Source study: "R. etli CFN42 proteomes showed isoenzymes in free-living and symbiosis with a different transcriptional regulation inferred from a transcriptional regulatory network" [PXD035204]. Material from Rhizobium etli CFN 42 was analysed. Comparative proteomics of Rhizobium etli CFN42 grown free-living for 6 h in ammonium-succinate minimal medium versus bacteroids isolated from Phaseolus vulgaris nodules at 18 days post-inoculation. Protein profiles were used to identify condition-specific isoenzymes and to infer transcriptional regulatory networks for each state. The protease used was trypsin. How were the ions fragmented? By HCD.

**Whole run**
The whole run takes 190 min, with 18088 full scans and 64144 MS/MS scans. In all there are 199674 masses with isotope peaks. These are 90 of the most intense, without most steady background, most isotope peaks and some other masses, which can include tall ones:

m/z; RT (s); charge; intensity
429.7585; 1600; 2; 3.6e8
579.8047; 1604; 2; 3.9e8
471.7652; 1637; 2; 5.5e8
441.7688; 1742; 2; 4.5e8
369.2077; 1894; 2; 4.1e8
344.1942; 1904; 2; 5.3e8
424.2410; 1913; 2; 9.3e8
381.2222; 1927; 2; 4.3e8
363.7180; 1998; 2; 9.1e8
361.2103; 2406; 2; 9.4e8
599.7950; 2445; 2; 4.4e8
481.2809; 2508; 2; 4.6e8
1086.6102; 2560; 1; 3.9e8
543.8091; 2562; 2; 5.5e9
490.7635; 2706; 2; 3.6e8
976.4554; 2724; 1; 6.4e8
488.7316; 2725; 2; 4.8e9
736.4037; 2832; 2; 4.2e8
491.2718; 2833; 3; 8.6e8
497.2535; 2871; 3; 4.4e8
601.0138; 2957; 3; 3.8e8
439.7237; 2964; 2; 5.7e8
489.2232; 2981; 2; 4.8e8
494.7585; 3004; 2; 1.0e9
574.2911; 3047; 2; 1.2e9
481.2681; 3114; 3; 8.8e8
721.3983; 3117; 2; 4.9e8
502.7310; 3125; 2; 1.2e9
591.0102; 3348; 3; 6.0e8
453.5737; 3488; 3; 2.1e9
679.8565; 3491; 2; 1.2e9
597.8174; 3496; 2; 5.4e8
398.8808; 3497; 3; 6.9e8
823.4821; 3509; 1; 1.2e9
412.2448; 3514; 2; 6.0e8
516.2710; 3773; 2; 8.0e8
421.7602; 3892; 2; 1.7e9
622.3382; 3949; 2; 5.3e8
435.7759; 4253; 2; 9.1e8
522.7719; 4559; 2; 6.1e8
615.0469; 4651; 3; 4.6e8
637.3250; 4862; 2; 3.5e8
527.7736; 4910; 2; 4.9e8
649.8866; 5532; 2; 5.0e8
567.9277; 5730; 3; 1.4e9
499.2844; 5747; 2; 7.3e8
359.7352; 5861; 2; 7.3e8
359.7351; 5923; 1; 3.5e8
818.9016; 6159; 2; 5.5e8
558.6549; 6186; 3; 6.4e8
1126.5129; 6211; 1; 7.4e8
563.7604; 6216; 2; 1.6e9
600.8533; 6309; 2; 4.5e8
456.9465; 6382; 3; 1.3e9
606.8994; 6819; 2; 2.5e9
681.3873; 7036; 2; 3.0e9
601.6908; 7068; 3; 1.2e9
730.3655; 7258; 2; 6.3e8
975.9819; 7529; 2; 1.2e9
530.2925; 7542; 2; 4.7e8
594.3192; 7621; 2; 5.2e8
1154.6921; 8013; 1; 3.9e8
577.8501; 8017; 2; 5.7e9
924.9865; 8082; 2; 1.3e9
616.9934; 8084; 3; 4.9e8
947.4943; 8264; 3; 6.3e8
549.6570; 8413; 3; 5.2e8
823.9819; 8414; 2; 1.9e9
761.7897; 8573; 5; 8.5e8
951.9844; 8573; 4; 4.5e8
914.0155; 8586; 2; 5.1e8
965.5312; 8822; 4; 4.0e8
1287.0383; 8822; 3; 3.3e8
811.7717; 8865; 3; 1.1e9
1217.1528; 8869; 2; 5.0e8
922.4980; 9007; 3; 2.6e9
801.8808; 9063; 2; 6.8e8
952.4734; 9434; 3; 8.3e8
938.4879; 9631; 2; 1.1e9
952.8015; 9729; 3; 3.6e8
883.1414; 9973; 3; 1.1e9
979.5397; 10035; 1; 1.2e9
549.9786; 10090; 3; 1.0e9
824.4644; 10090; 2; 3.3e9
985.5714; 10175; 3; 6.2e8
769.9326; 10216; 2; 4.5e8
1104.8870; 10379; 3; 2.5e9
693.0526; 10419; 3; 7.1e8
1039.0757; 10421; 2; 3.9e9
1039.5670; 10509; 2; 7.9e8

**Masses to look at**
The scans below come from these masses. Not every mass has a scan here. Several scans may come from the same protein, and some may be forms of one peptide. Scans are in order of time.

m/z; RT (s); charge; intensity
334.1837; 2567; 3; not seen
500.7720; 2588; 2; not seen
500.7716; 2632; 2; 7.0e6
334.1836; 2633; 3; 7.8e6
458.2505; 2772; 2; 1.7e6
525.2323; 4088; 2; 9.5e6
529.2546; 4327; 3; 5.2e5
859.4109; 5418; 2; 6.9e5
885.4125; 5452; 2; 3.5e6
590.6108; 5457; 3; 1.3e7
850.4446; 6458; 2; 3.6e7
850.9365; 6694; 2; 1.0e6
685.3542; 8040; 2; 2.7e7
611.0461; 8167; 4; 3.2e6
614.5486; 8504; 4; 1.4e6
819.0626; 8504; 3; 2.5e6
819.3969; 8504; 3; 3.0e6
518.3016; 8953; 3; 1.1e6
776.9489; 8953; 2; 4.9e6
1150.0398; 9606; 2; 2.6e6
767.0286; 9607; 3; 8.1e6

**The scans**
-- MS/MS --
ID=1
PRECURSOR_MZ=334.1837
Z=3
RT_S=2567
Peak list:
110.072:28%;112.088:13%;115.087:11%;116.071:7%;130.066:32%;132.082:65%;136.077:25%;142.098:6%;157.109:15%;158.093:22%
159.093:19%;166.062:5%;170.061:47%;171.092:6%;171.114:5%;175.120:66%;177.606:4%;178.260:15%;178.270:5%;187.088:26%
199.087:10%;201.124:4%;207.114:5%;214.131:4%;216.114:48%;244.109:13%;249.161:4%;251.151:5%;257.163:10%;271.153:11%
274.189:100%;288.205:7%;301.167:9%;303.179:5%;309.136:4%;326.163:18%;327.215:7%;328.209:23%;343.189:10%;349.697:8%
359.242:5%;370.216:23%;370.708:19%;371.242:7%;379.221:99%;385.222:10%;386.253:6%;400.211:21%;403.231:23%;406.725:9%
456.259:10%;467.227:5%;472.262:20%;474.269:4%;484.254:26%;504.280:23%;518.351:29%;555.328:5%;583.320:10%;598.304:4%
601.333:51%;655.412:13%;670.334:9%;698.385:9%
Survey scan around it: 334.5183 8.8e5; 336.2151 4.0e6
Peaks accounted for: 112.088 -> R-NH3 immonium, 157.109 -> y1-H2O, 158.093 -> y1-NH3, 159.093 -> W immonium, 175.120 -> y1, 216.114 -> a2, 244.109 -> b2, 257.163 -> y2-NH3, 274.189 -> y2, 301.167 -> y5^2+, 343.189 -> int. WR, 370.216 -> y6-H2O^2+, 370.708 -> y6-NH3^2+, 379.221 -> y6^2+, 385.222 -> y3-H2O, 400.211 -> b3, 403.231 -> y3, 472.262 -> y7^2+, 484.254 -> int. RPTE, 504.280 -> y4, 583.320 -> y5-H2O, 601.333 -> y5
Interpretation: GWRPTEVR
Assignment confidence: 99%
Protein: Dihydroxy-acid dehydratase (ilvD, Q2K9I7)

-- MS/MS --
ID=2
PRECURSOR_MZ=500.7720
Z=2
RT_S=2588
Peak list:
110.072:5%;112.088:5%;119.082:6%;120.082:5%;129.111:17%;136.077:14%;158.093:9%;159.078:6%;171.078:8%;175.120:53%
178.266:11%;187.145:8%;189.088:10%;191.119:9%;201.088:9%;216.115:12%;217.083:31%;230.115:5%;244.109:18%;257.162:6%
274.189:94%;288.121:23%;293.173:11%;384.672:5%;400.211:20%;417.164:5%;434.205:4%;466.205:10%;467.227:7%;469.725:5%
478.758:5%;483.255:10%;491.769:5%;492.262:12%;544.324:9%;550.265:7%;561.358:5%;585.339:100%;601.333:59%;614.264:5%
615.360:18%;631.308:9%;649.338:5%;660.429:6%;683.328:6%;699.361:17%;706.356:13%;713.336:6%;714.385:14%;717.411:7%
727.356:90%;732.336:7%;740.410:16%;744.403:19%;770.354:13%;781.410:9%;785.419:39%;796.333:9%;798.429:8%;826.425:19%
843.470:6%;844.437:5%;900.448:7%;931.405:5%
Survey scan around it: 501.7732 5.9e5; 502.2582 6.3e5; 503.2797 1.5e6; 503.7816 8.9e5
The same neutral mass as scan 1, in a different charge state and at about the same time. The peaks in common include that scan's b2, b3, y1, y2 and y5.
Peaks accounted for: 112.088 -> R-NH3 immonium, 158.093 -> y1-NH3, 175.120 -> y1, 216.115 -> a2, 244.109 -> b2, 257.162 -> y2-NH3, 274.189 -> y2, 400.211 -> b3, 491.769 -> precursor-H2O^2+, 492.262 -> precursor-NH3^2+, 601.333 -> y5, 699.361 -> a6, 727.356 -> b6, 740.410 -> y6-NH3, 798.429 -> a7, 826.425 -> b7
Interpretation: GWRPTEVR
Assignment confidence: 95%
Protein: Dihydroxy-acid dehydratase (ilvD, Q2K9I7)

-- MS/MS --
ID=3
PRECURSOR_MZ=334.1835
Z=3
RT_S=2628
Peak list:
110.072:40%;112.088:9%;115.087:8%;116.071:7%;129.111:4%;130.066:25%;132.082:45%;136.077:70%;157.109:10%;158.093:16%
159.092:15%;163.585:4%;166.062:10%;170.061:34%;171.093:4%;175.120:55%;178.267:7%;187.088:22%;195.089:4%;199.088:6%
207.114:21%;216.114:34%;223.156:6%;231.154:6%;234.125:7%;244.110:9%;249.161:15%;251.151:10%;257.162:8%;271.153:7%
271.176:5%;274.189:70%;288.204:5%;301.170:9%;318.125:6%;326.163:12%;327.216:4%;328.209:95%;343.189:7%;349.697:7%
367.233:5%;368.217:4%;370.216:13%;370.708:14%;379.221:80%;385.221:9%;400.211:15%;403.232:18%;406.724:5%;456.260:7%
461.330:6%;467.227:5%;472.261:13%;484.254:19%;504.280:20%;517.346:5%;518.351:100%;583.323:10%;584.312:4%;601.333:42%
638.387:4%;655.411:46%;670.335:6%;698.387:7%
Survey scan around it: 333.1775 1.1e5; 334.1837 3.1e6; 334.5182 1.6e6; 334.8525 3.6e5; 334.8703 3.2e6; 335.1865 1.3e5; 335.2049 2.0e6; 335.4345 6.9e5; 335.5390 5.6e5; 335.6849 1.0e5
Same precursor as scan 1. Shared peaks include that scan's y1, y2, y3, y4, y5, y5^2+, y6^2+ and y7^2+.
Peaks accounted for: 112.088 -> R-NH3 immonium, 157.109 -> y1-H2O, 158.093 -> y1-NH3, 159.092 -> W immonium, 175.120 -> y1, 216.114 -> a2, 244.110 -> b2, 257.162 -> y2-NH3, 274.189 -> y2, 301.170 -> y5^2+, 370.216 -> y6-H2O^2+, 370.708 -> y6-NH3^2+, 379.221 -> y6^2+, 385.221 -> y3-H2O, 400.211 -> b3, 403.232 -> y3, 472.261 -> y7^2+, 484.254 -> int. RPTE, 504.280 -> y4, 583.323 -> y5-H2O, 584.312 -> y5-NH3, 601.333 -> y5
Interpretation: GWRPTEVR
Assignment confidence: 99%
Protein: Dihydroxy-acid dehydratase (ilvD, Q2K9I7)

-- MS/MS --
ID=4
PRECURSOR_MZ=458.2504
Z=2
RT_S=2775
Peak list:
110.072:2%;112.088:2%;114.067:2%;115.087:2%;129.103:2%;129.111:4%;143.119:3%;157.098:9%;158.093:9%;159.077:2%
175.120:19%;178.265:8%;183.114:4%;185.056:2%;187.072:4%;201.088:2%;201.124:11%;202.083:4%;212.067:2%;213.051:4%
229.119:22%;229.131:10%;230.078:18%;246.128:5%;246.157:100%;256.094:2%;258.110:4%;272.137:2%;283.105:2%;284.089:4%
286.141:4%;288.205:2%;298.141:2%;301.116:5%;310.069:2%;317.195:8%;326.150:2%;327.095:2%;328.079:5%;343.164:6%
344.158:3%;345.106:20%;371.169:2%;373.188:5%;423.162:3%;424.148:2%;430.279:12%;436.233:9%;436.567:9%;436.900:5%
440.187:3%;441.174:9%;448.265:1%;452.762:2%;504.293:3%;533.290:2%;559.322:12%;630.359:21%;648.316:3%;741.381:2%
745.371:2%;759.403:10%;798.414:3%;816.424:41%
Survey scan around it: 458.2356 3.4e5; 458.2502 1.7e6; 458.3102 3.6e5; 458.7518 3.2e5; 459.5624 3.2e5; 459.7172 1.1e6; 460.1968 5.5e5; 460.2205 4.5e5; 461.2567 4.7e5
Peaks accounted for: 112.088 -> R-NH3 immonium, 129.103 -> a2, 157.098 -> b2, 158.093 -> y1-NH3, 159.077 -> int. GE-CO, 175.120 -> y1, 187.072 -> int. GE, 201.088 -> int. EA, 229.131 -> y2-NH3, 246.157 -> y2, 258.110 -> int. GEA, 286.141 -> b3, 317.195 -> y3, 430.279 -> y4, 559.322 -> y5, 630.359 -> y6, 741.381 -> b8, 759.403 -> y7, 798.414 -> y8-H2O, 816.424 -> y8
Interpretation: VGEAELAAR
Assignment confidence: 99%
Protein: Dihydroxy-acid dehydratase (ilvD, Q2K9I7)

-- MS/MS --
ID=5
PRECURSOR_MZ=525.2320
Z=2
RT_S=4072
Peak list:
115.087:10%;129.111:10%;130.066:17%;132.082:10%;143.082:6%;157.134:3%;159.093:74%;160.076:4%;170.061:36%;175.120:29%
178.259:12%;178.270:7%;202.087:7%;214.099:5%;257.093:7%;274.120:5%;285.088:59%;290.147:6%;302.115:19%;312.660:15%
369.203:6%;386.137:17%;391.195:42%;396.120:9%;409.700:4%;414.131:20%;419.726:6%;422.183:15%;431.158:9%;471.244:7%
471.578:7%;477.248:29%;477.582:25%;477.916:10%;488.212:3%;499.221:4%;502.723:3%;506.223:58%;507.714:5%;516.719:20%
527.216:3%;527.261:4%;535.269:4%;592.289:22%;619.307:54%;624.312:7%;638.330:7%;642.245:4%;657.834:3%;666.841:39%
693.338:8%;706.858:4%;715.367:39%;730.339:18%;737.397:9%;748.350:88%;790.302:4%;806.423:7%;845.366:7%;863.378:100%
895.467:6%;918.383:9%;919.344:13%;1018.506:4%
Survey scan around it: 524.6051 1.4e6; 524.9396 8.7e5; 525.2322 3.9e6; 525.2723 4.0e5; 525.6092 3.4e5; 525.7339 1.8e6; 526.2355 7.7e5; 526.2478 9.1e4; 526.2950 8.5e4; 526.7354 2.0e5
Peaks accounted for: 159.093 -> W immonium, 175.120 -> y1, 274.120 -> a2, 290.147 -> y2, 302.115 -> b2, 391.195 -> y3, 431.158 -> b3, 488.212 -> y4-H2O, 506.223 -> y4, 516.719 -> precursor-NH3^2+, 619.307 -> y5, 730.339 -> y6-H2O, 748.350 -> y6, 845.366 -> y7-H2O, 863.378 -> y7
Interpretation: WDELDTDR
Assignment confidence: 99%
Protein: Dihydroxy-acid dehydratase (ilvD, Q2K9I7)
Probably mixed in: AAPGTRPDLTGLSC(+57.02)R (3+, m/z 524.61): 143.082 -> b2, 422.183 -> y3, 535.269 -> y4, 592.289 -> y5, 693.338 -> y6, 806.423 -> y7, 1018.506 -> y9

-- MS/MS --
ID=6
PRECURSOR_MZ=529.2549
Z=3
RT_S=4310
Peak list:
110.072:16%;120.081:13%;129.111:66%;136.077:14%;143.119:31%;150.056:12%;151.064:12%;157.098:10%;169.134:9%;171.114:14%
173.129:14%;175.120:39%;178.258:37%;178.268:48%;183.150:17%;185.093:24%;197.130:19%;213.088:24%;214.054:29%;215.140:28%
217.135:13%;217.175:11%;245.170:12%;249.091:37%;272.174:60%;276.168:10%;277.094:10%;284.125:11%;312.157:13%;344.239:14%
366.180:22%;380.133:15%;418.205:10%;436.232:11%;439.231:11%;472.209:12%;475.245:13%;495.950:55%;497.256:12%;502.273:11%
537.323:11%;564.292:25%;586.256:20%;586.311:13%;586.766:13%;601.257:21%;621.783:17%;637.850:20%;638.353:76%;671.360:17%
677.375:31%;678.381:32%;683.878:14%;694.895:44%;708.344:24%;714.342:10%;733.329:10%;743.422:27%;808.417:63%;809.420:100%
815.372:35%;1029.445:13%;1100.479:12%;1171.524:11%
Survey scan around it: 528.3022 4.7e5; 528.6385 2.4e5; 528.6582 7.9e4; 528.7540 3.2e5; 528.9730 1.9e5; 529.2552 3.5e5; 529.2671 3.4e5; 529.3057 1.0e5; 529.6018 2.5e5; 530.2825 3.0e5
Peaks accounted for: no ion series assigned
Interpretation: no reliable match
Several fragments fit a peptide of similar m/z: TM(+15.99)MLQNFR (2+, m/z 528.75): 175.120 -> y1, 249.091 -> b2, 380.133 -> b3, 436.232 -> y3, 564.292 -> y4, 677.375 -> y5, 808.417 -> y6

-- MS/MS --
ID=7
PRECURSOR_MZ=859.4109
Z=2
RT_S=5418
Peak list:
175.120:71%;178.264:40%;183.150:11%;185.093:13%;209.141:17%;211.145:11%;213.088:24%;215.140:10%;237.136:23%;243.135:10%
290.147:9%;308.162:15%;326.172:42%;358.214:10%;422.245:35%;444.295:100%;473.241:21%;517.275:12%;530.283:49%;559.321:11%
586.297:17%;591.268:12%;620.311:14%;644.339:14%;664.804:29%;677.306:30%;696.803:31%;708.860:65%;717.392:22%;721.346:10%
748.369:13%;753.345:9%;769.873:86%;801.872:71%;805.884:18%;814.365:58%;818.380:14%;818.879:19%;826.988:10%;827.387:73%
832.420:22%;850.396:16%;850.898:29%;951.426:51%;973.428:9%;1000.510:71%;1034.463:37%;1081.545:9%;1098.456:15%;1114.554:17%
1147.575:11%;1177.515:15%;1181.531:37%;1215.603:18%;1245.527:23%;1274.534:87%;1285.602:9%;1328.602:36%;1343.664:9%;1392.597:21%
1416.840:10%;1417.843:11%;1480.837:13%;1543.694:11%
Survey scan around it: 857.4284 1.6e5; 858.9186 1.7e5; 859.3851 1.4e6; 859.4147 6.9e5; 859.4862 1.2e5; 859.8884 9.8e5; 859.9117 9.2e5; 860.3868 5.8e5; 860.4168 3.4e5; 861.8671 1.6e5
Peaks accounted for: 175.120 -> y1, 422.245 -> y7^2+, 444.295 -> y4, 530.283 -> y9^2+, 559.321 -> y5, 644.339 -> y11^2+, 708.860 -> y12^2+, 850.898 -> precursor-NH3^2+, 1274.534 -> b10
Interpretation: WDELDTDRQN(+0.98)GVIR
Assignment confidence: 99%
Protein: Dihydroxy-acid dehydratase (ilvD, Q2K9I7)

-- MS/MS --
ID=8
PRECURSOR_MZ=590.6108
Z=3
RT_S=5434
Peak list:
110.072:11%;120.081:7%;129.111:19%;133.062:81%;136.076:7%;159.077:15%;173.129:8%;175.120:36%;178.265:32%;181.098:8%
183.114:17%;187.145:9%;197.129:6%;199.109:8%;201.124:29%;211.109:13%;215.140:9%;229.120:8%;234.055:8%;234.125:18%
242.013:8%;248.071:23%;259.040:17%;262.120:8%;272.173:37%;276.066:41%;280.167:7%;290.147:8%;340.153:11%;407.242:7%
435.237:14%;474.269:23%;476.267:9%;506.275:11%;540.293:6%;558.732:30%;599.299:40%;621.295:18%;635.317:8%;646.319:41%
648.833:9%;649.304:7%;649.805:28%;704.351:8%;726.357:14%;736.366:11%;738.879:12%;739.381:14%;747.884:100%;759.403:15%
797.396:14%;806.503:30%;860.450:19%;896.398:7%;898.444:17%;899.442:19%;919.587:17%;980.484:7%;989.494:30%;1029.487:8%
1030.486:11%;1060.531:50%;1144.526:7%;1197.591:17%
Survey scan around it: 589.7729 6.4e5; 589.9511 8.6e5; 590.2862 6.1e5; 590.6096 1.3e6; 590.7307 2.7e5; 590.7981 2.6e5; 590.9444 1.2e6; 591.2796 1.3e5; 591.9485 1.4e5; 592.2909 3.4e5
Peaks accounted for: 110.072 -> H immonium, 173.129 -> int. TV-CO, 175.120 -> y1, 181.098 -> int. PT-H2O, 183.114 -> int. TV-H2O, 187.145 -> int. TL-CO, 197.129 -> int. TL-H2O, 199.109 -> int. PT, 201.124 -> int. TV, 215.140 -> int. TL, 248.071 -> a2, 276.066 -> b2, 290.147 -> y2, 435.237 -> int. PTVH, 474.269 -> y4, 506.275 -> int. PTVHA, 599.299 -> y11^2+, 635.317 -> int. PTVHAE, 646.319 -> y6, 648.833 -> y12^2+, 738.879 -> y14-H2O^2+, 739.381 -> y14-H2O^2+ 13C, 747.884 -> y14^2+, 759.403 -> y7, 860.450 -> y8, 989.494 -> y9, 1060.531 -> y10, 1197.591 -> y11
Interpretation: DC(+57.02)PTVHAETLGDAIDR
Assignment confidence: 99%
Protein: Dihydroxy-acid dehydratase (ilvD, Q2K9I7)
Probably mixed in: EVEIGPNMTAGELHDR (3+, m/z 589.95): 229.120 -> b2, 540.293 -> y4, 726.357 -> y6, 797.396 -> y7, 898.444 -> y8, 1029.487 -> y9

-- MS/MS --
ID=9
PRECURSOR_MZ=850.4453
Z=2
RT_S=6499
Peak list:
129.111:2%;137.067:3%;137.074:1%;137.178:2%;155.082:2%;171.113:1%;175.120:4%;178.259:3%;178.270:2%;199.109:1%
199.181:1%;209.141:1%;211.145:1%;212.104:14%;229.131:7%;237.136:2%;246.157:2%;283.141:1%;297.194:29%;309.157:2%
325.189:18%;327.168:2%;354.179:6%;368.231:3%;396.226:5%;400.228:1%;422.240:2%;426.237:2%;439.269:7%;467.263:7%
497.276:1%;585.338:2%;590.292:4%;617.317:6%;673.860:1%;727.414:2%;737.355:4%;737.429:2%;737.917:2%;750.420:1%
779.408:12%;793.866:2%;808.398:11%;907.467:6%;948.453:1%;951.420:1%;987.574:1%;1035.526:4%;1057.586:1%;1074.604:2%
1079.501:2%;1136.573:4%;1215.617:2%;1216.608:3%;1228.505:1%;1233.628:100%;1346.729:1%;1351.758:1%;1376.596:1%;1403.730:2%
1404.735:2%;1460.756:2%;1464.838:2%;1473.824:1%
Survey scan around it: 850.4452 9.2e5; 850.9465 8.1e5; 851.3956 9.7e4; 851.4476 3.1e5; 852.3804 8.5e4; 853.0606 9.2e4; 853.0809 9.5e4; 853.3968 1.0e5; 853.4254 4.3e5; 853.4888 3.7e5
Peaks accounted for: 155.082 -> int. PG, 171.113 -> int. GI, 175.120 -> y1, 199.109 -> int. PT, 211.145 -> int. IP, 212.104 -> int. PGG, 229.131 -> y2-NH3, 246.157 -> y2, 283.141 -> int. APGG, 309.157 -> int. PTQ-H2O, 325.189 -> int. PGGI, 327.168 -> int. PTQ, 354.179 -> b5, 422.240 -> int. PGGIP, 426.237 -> int. PTQV, 439.269 -> a6, 467.263 -> b6, 497.276 -> int. PTQVA, 590.292 -> y5, 617.317 -> y11^2+, 673.860 -> y12^2+, 737.355 -> y6, 779.408 -> y15^2+, 808.398 -> y7, 907.467 -> y8, 1035.526 -> y9, 1136.573 -> y10, 1215.617 -> y11-H2O, 1216.608 -> y11-NH3, 1233.628 -> y11, 1403.730 -> y13, 1404.735 -> y13 13C, 1460.756 -> y14
Interpretation: AAPGGIPTQVAFSQEAR
Assignment confidence: 99%
Protein: Dihydroxy-acid dehydratase (ilvD, Q2K9I7)

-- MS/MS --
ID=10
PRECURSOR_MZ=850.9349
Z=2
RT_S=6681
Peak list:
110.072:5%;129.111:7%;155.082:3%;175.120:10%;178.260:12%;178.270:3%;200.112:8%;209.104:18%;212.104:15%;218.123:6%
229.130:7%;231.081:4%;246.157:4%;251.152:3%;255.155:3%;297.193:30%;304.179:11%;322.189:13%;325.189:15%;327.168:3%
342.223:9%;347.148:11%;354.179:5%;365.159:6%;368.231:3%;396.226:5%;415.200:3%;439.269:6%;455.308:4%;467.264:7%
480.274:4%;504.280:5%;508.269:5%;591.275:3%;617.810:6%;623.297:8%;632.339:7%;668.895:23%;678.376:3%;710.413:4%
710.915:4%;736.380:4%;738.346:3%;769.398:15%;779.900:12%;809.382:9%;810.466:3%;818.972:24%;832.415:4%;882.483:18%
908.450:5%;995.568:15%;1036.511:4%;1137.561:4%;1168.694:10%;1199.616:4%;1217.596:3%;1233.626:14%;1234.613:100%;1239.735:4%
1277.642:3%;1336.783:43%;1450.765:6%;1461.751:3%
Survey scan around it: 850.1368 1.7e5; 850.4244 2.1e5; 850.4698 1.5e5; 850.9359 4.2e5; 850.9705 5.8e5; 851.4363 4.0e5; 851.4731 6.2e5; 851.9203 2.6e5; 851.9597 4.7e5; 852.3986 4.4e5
Compared with scan 9, the neutral mass is about 0.98 Da heavier. Shared peaks include that scan's b5, b6, y1 and y2. Moved by the same mass: that scan's y5 to 591.275, y6 to 738.346, y7 to 809.382, y8 to 908.450, y9 to 1036.511.
Peaks accounted for: 175.120 -> y1, 212.104 -> int. PGG, 229.130 -> y2-NH3, 246.157 -> y2, 325.189 -> int. PGGI, 327.168 -> int. PTQ, 354.179 -> b5, 439.269 -> a6, 467.264 -> b6, 591.275 -> y5, 617.810 -> y11^2+, 738.346 -> y6, 779.900 -> y15^2+, 809.382 -> y7, 908.450 -> y8, 1036.511 -> y9, 1137.561 -> y10, 1217.596 -> y11-NH3, 1234.613 -> y11, 1461.751 -> y14
Interpretation: AAPGGIPTQVAFSQ(+0.98)EAR
Assignment confidence: 95%
Protein: Dihydroxy-acid dehydratase (ilvD, Q2K9I7)

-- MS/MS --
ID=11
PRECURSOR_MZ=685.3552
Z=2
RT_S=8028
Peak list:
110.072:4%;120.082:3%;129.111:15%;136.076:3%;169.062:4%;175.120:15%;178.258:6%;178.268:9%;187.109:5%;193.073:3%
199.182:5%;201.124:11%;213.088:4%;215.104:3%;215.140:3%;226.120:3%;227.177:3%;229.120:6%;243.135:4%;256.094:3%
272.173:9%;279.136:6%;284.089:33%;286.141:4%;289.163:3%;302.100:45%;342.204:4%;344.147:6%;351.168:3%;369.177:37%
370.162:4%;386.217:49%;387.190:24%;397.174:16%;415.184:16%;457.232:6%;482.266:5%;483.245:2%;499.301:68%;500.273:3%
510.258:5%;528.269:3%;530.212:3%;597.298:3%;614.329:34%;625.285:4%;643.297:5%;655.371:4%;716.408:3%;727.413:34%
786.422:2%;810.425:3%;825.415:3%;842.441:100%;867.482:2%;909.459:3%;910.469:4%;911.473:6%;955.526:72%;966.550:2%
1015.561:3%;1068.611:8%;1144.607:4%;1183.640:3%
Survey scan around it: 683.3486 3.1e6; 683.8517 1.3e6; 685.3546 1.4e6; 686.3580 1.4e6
Peaks accounted for: 169.062 -> b2-H2O, 175.120 -> y1, 199.182 -> int. II-CO, 201.124 -> int. DI-CO, 227.177 -> int. II, 229.120 -> int. DI, 284.089 -> b3-H2O, 286.141 -> int. GDI, 289.163 -> y2, 302.100 -> b3, 342.204 -> int. DII, 344.147 -> int. DID, 386.217 -> y3, 387.190 -> a4, 397.174 -> b4-H2O, 415.184 -> b4, 457.232 -> int. DIID, 499.301 -> y4, 500.273 -> a5, 510.258 -> b5-H2O, 528.269 -> b5, 597.298 -> y5-NH3, 614.329 -> y5, 625.285 -> b6-H2O, 643.297 -> b6, 727.413 -> y6, 825.415 -> y7-NH3, 842.441 -> y7, 955.526 -> y8, 1068.611 -> y9, 1183.640 -> y10
Interpretation: EGDIIDIDIPNR
Assignment confidence: 99%
Protein: Dihydroxy-acid dehydratase (ilvD, Q2K9I7)

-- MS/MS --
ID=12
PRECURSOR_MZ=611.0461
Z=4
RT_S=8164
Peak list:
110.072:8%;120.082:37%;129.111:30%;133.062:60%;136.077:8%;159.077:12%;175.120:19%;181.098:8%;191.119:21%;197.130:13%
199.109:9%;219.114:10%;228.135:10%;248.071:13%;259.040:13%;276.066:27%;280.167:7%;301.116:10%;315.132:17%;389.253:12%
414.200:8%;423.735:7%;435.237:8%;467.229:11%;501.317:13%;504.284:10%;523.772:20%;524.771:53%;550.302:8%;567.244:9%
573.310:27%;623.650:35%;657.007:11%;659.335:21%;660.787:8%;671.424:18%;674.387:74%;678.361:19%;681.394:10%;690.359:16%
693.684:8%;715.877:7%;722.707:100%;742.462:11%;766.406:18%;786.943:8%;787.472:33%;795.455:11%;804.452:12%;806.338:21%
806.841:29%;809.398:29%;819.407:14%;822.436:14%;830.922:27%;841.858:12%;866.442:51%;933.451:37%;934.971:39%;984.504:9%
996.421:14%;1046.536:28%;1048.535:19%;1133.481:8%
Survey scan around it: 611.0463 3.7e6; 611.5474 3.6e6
Against scan 8, the neutral mass is about 671.34 Da heavier. The peaks in common include scan 8's b2 and y1. Shifted by that mass, divided by the ion's charge: that scan's y11^2+ to 934.971 (y16^2+ here), y12^2+ to 984.504 (y17^2+ here).
Peaks accounted for: 110.072 -> H immonium, 175.120 -> y1, 248.071 -> a2, 276.066 -> b2, 389.253 -> y3, 423.735 -> y6^2+, 435.237 -> int. PTVH, 504.284 -> y4, 573.310 -> y9^2+, 623.650 -> y16^3+, 659.335 -> y11^2+, 690.359 -> y5, 715.877 -> y12^2+, 722.707 -> y19^3+, 766.406 -> y13^2+, 830.922 -> y14^2+, 866.442 -> y15^2+, 934.971 -> y16^2+, 984.504 -> y17^2+
Interpretation: DC(+57.02)PTVHAETLGDAIDRWDITR
Assignment confidence: 99%
Protein: Dihydroxy-acid dehydratase (ilvD, Q2K9I7)
Probably mixed in: ADNLMQFIDR (2+, m/z 611.80): 301.116 -> b3, 414.200 -> b4, 550.302 -> y4, 678.361 -> y5, 809.398 -> y6, 933.451 -> b8

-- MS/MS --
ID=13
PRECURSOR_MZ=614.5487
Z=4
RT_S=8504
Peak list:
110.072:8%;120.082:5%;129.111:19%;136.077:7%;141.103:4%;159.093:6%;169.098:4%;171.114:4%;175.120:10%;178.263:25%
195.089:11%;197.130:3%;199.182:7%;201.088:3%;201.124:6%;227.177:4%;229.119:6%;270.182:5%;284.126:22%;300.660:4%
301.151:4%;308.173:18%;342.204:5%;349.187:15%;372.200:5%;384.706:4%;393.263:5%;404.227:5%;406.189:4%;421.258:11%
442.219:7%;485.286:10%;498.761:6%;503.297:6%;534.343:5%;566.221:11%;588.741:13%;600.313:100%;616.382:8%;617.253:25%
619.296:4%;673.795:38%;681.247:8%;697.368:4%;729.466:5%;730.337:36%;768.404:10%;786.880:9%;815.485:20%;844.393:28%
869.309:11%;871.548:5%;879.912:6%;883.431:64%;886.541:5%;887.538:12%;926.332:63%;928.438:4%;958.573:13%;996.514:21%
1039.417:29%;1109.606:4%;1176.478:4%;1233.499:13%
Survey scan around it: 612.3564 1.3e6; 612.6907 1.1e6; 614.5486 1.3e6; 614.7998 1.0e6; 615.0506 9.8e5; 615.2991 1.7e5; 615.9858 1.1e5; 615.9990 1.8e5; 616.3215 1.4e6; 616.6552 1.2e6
Peaks accounted for: 110.072 -> H immonium, 141.103 -> int. PA-CO, 169.098 -> int. PA, 171.114 -> int. IG, 175.120 -> y1, 195.089 -> int. GH, 199.182 -> int. LL-CO, 201.124 -> int. SL, 227.177 -> int. LL, 229.119 -> int. LD, 284.126 -> int. DPA, 300.660 -> b5^2+, 308.173 -> int. IGH, 342.204 -> int. DLL, 349.187 -> b6^2+, 372.200 -> b3, 384.706 -> b7^2+, 406.189 -> y3, 421.258 -> int. LIGH, 442.219 -> b8^2+, 485.286 -> b4, 498.761 -> b9^2+, 566.221 -> y4, 588.741 -> y10^2+, 600.313 -> b5, 617.253 -> y11^2+, 619.296 -> y17^3+, 673.795 -> y12^2+, 681.247 -> y5, 697.368 -> b6, 730.337 -> y13^2+, 768.404 -> b7, 786.880 -> y14^2+, 844.393 -> y15^2+, 869.309 -> y7, 879.912 -> y16^2+, 883.431 -> b8, 926.332 -> y8, 928.438 -> y17^2+, 996.514 -> b9, 1039.417 -> y9, 1109.606 -> b10, 1176.478 -> y10, 1233.499 -> y11
Interpretation: RQSLDPADLLIGHIGGMDC(+57.02)C(+57.02)AR
Assignment confidence: 99%
Protein: Xylose isomerase (xylA, Q2K433)

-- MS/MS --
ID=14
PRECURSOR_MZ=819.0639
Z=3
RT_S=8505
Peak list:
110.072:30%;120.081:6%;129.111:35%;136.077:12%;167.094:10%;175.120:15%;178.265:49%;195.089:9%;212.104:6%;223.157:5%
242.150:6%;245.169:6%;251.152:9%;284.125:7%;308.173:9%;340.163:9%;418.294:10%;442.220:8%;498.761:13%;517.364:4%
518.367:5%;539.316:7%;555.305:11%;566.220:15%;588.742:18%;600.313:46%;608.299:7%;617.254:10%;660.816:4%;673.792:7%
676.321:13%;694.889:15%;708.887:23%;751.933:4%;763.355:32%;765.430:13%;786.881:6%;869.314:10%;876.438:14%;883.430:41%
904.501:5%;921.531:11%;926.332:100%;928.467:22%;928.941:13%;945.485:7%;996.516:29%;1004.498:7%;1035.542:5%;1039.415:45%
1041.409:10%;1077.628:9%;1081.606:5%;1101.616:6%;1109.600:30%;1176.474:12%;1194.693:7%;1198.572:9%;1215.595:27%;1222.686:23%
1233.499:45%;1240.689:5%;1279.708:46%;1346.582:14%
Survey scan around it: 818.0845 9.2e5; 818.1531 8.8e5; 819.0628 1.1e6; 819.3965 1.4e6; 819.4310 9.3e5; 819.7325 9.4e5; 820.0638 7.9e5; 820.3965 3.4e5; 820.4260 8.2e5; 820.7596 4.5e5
Same neutral mass as scan 13, at another charge and at about the same time. Recurring here: scan 13's y8, y9, y10, y10^2+, y11, y11^2+, y12^2+ and y14^2+.
Peaks accounted for: 110.072 -> H immonium, 167.094 -> int. GH-CO, 175.120 -> y1, 195.089 -> int. GH, 223.157 -> int. HI-CO, 251.152 -> int. HI, 284.125 -> int. DPA, 308.173 -> int. IGH, 442.220 -> b8^2+, 498.761 -> b9^2+, 555.305 -> b10^2+, 566.220 -> y4, 588.742 -> y10^2+, 600.313 -> b5, 617.254 -> y11^2+, 673.792 -> y12^2+, 708.887 -> b13^2+, 765.430 -> b14^2+, 786.881 -> y14^2+, 869.314 -> y7, 883.430 -> b8, 926.332 -> y8, 945.485 -> b18^2+, 996.516 -> b9, 1039.415 -> y9, 1081.606 -> a10, 1109.600 -> b10, 1176.474 -> y10, 1194.693 -> a11, 1222.686 -> b11, 1233.499 -> y11, 1279.708 -> b12, 1346.582 -> y12
Interpretation: RQSLDPADLLIGHIGGMDC(+57.02)C(+57.02)AR
Assignment confidence: 99%
Protein: Xylose isomerase (xylA, Q2K433)

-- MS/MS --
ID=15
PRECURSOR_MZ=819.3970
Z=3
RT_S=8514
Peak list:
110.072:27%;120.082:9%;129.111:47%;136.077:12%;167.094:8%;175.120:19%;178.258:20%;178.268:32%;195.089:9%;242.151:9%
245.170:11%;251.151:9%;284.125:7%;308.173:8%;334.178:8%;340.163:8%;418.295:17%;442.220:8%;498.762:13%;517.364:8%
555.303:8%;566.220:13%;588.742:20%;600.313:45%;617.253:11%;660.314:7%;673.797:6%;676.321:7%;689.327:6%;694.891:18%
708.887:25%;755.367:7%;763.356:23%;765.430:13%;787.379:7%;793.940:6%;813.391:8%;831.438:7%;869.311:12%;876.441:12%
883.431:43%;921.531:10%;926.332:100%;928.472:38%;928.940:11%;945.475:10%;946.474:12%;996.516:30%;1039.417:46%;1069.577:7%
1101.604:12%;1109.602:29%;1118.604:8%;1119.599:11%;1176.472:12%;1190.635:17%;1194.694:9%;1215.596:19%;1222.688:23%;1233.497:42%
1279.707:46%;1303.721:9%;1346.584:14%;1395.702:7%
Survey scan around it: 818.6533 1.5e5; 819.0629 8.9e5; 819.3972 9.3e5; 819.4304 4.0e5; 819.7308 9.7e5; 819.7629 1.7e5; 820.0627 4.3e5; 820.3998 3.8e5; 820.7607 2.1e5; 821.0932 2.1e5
Peaks accounted for: 110.072 -> H immonium, 167.094 -> int. GH-CO, 175.120 -> y1, 195.089 -> int. GH, 251.151 -> int. HI, 284.125 -> int. DPA, 308.173 -> int. IGH, 442.220 -> b8^2+, 498.762 -> b9^2+, 555.303 -> b10^2+, 566.220 -> y4, 588.742 -> y10^2+, 600.313 -> b5, 617.253 -> y11^2+, 673.797 -> y12^2+, 708.887 -> b13^2+, 765.430 -> b14^2+, 793.940 -> b15^2+, 813.391 -> precursor-NH3^3+, 869.311 -> y7, 883.431 -> b8, 926.332 -> y8, 996.516 -> b9, 1039.417 -> y9, 1109.602 -> b10, 1176.472 -> y10, 1194.694 -> a11, 1222.688 -> b11, 1233.497 -> y11, 1279.707 -> b12, 1346.584 -> y12
Interpretation: RQSLDPADLLIGHIGGMDC(+57.02)C(+57.02)AR as its M+1 isotope
Assignment confidence: 99%
Protein: Xylose isomerase (xylA, Q2K433)

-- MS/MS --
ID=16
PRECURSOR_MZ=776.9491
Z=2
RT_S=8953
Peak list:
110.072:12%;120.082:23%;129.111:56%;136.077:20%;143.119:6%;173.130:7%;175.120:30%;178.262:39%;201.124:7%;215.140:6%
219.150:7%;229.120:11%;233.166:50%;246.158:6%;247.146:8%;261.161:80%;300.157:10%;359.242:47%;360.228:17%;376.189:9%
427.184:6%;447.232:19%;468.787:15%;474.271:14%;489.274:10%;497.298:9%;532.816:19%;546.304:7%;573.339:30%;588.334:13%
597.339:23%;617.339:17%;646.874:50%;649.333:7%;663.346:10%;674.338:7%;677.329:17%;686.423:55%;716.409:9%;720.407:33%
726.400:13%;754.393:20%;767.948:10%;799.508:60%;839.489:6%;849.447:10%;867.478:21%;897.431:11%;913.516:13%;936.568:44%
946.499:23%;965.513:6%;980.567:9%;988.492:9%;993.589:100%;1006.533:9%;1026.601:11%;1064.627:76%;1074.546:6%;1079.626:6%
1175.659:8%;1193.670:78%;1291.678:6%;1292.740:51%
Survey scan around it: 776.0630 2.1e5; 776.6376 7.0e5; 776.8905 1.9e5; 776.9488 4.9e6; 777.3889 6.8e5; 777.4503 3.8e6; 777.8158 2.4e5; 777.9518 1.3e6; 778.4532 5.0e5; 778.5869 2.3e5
Peaks accounted for: 110.072 -> H immonium, 120.082 -> F immonium, 175.120 -> y1, 201.124 -> int. VE-CO, 219.150 -> int. FV-CO, 229.120 -> int. VE, 233.166 -> a2, 246.158 -> y2, 247.146 -> int. FV, 261.161 -> b2, 300.157 -> int. VEA, 359.242 -> y3, 360.228 -> b3, 376.189 -> int. FVE, 468.787 -> y8^2+, 474.271 -> y4, 489.274 -> b4, 497.298 -> y9^2+, 532.816 -> y10^2+, 573.339 -> y5, 588.334 -> y11-H2O^2+, 597.339 -> y11^2+, 617.339 -> b6, 646.874 -> y12^2+, 686.423 -> y6, 720.407 -> y13^2+, 726.400 -> a7, 754.393 -> b7, 767.948 -> precursor-H2O^2+, 799.508 -> y7, 867.478 -> b8, 936.568 -> y8, 980.567 -> b9, 993.589 -> y9, 1064.627 -> y10, 1079.626 -> b10, 1175.659 -> y11-H2O, 1193.670 -> y11, 1292.740 -> y12
Interpretation: LFVEAGHLIVDLAR
Assignment confidence: 99%
Protein: Dihydroxy-acid dehydratase (ilvD, Q2K9I7)

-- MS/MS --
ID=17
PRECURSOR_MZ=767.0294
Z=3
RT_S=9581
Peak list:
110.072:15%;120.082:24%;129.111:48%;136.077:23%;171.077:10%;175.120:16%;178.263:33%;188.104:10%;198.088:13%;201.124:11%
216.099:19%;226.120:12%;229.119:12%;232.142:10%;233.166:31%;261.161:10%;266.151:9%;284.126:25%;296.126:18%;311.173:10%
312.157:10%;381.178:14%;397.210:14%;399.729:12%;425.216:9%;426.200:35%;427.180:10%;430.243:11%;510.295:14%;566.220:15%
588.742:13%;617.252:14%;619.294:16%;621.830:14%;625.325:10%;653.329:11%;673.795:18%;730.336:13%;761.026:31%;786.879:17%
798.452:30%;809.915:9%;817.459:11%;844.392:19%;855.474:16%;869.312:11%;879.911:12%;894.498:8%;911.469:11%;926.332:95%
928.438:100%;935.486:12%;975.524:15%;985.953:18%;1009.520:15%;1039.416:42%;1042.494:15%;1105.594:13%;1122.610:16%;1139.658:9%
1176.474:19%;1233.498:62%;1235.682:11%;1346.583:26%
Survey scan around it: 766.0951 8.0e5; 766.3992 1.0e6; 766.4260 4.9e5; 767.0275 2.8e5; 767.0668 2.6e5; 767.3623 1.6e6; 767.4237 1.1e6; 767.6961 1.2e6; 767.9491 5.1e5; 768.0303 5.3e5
Against scan 13, the neutral mass is about 156.10 Da lighter. Shared peaks include scan 13's y11, y11^2+, y12^2+, y13^2+, y14^2+, y15^2+, y16^2+ and y17^2+. Moved by the same mass: that scan's b3 to 216.099 (b2 here).
Peaks accounted for: 110.072 -> H immonium, 175.120 -> y1, 188.104 -> a2, 198.088 -> b2-H2O, 201.124 -> int. SL, 216.099 -> b2, 229.119 -> int. LD, 284.126 -> int. DPA, 311.173 -> b3-H2O, 312.157 -> b3-NH3, 397.210 -> int. LDPA, 426.200 -> b4-H2O, 427.180 -> b4-NH3, 510.295 -> int. PADLL, 566.220 -> y4, 588.742 -> y10^2+, 617.252 -> y11^2+, 621.830 -> b12-H2O^2+, 673.795 -> y12^2+, 730.336 -> y13^2+, 761.026 -> precursor-H2O^3+, 786.879 -> y14^2+, 809.915 -> b16^2+, 844.392 -> y15^2+, 869.312 -> y7, 879.911 -> y16^2+, 926.332 -> y8, 928.438 -> y17^2+, 935.486 -> b9-H2O, 985.953 -> y18^2+, 1039.416 -> y9, 1042.494 -> y19^2+, 1105.594 -> b11-H2O, 1176.474 -> y10, 1233.498 -> y11, 1346.583 -> y12
Interpretation: QSLDPADLLIGHIGGMDC(+57.02)C(+57.02)AR
Assignment confidence: 99%
Protein: Xylose isomerase (xylA, Q2K433)

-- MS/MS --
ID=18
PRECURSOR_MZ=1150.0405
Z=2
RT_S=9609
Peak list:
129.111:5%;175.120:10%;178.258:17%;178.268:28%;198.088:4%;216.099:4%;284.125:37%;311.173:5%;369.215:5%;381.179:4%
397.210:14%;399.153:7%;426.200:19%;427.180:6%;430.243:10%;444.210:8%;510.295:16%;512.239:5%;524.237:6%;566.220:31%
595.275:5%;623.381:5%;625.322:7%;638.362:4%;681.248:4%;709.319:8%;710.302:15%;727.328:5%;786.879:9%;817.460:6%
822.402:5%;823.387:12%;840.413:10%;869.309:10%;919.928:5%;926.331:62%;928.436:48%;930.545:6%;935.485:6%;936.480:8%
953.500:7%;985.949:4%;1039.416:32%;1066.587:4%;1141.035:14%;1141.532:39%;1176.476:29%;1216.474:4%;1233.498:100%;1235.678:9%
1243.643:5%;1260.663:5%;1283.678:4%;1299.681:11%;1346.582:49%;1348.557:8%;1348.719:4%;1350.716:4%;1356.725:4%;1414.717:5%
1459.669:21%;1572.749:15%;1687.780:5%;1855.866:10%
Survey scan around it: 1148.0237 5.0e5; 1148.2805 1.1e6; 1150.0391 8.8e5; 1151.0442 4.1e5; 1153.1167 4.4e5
Same neutral mass as scan 17, at another charge and at about the same time. Recurring here: scan 17's y8, y9, y10, y11, y12, y14^2+, y17^2+ and y18^2+.
Peaks accounted for: 175.120 -> y1, 198.088 -> b2-H2O, 216.099 -> b2, 284.125 -> int. DPA, 311.173 -> b3-H2O, 397.210 -> int. LDPA, 399.153 -> int. DPAD, 426.200 -> b4-H2O, 427.180 -> b4-NH3, 444.210 -> b4, 510.295 -> int. PADLL, 524.237 -> b5-NH3, 566.220 -> y4, 595.275 -> b6-NH3, 623.381 -> int. PADLLI, 681.248 -> y5, 709.319 -> b7-H2O, 710.302 -> b7-NH3, 727.328 -> b7, 786.879 -> y14^2+, 822.402 -> b8-H2O, 823.387 -> b8-NH3, 840.413 -> b8, 869.309 -> y7, 919.928 -> y17-NH3^2+, 926.331 -> y8, 928.436 -> y17^2+, 935.485 -> b9-H2O, 936.480 -> b9-NH3, 953.500 -> b9, 985.949 -> y18^2+, 1039.416 -> y9, 1066.587 -> b10, 1141.035 -> precursor-H2O^2+, 1141.532 -> precursor-NH3^2+, 1176.476 -> y10, 1216.474 -> y11-NH3, 1233.498 -> y11, 1243.643 -> b12-NH3, 1260.663 -> b12, 1346.582 -> y12, 1356.725 -> b13-NH3, 1459.669 -> y13, 1572.749 -> y14, 1687.780 -> y15, 1855.866 -> y17
Interpretation: QSLDPADLLIGHIGGMDC(+57.02)C(+57.02)AR
Assignment confidence: 99%
Protein: Xylose isomerase (xylA, Q2K433)

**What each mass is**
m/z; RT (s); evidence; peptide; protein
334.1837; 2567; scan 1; GWRPTEVR; ilvD
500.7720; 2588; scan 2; GWRPTEVR; ilvD
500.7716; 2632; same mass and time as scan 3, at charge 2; GWRPTEVR; ilvD
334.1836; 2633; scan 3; GWRPTEVR; ilvD
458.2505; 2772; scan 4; VGEAELAAR; ilvD
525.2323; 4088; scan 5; WDELDTDR; ilvD
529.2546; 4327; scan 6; unknown; -
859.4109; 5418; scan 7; WDELDTDRQN(+0.98)GVIR; ilvD
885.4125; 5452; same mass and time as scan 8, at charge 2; DC(+57.02)PTVHAETLGDAIDR; ilvD
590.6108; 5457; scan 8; DC(+57.02)PTVHAETLGDAIDR; ilvD
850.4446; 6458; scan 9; AAPGGIPTQVAFSQEAR; ilvD
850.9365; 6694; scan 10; AAPGGIPTQVAFSQ(+0.98)EAR; ilvD
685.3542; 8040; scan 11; EGDIIDIDIPNR; ilvD
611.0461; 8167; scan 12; DC(+57.02)PTVHAETLGDAIDRWDITR; ilvD
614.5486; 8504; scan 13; RQSLDPADLLIGHIGGMDC(+57.02)C(+57.02)AR; xylA
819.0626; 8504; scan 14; RQSLDPADLLIGHIGGMDC(+57.02)C(+57.02)AR; xylA
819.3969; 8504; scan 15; RQSLDPADLLIGHIGGMDC(+57.02)C(+57.02)AR as its M+1 isotope; xylA
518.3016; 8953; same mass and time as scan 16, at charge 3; LFVEAGHLIVDLAR; ilvD
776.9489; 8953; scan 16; LFVEAGHLIVDLAR; ilvD
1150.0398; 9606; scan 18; QSLDPADLLIGHIGGMDC(+57.02)C(+57.02)AR; xylA
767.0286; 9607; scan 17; QSLDPADLLIGHIGGMDC(+57.02)C(+57.02)AR; xylA

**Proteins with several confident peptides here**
- Scans 1, 2, 3, 4, 5, 7, 8, 9, 10, 11, 12 and 16: 9 peptides of Dihydroxy-acid dehydratase (ilvD, Q2K9I7). These scans cover residues 231-244, 348-368, 380-410, 543-554, 560-568 and 576-583 of its 612 residues.
- Scans 13, 14, 15, 17 and 18: 2 peptides of Xylose isomerase (xylA, Q2K433). These scans cover residues 343-364 of its 436 residues.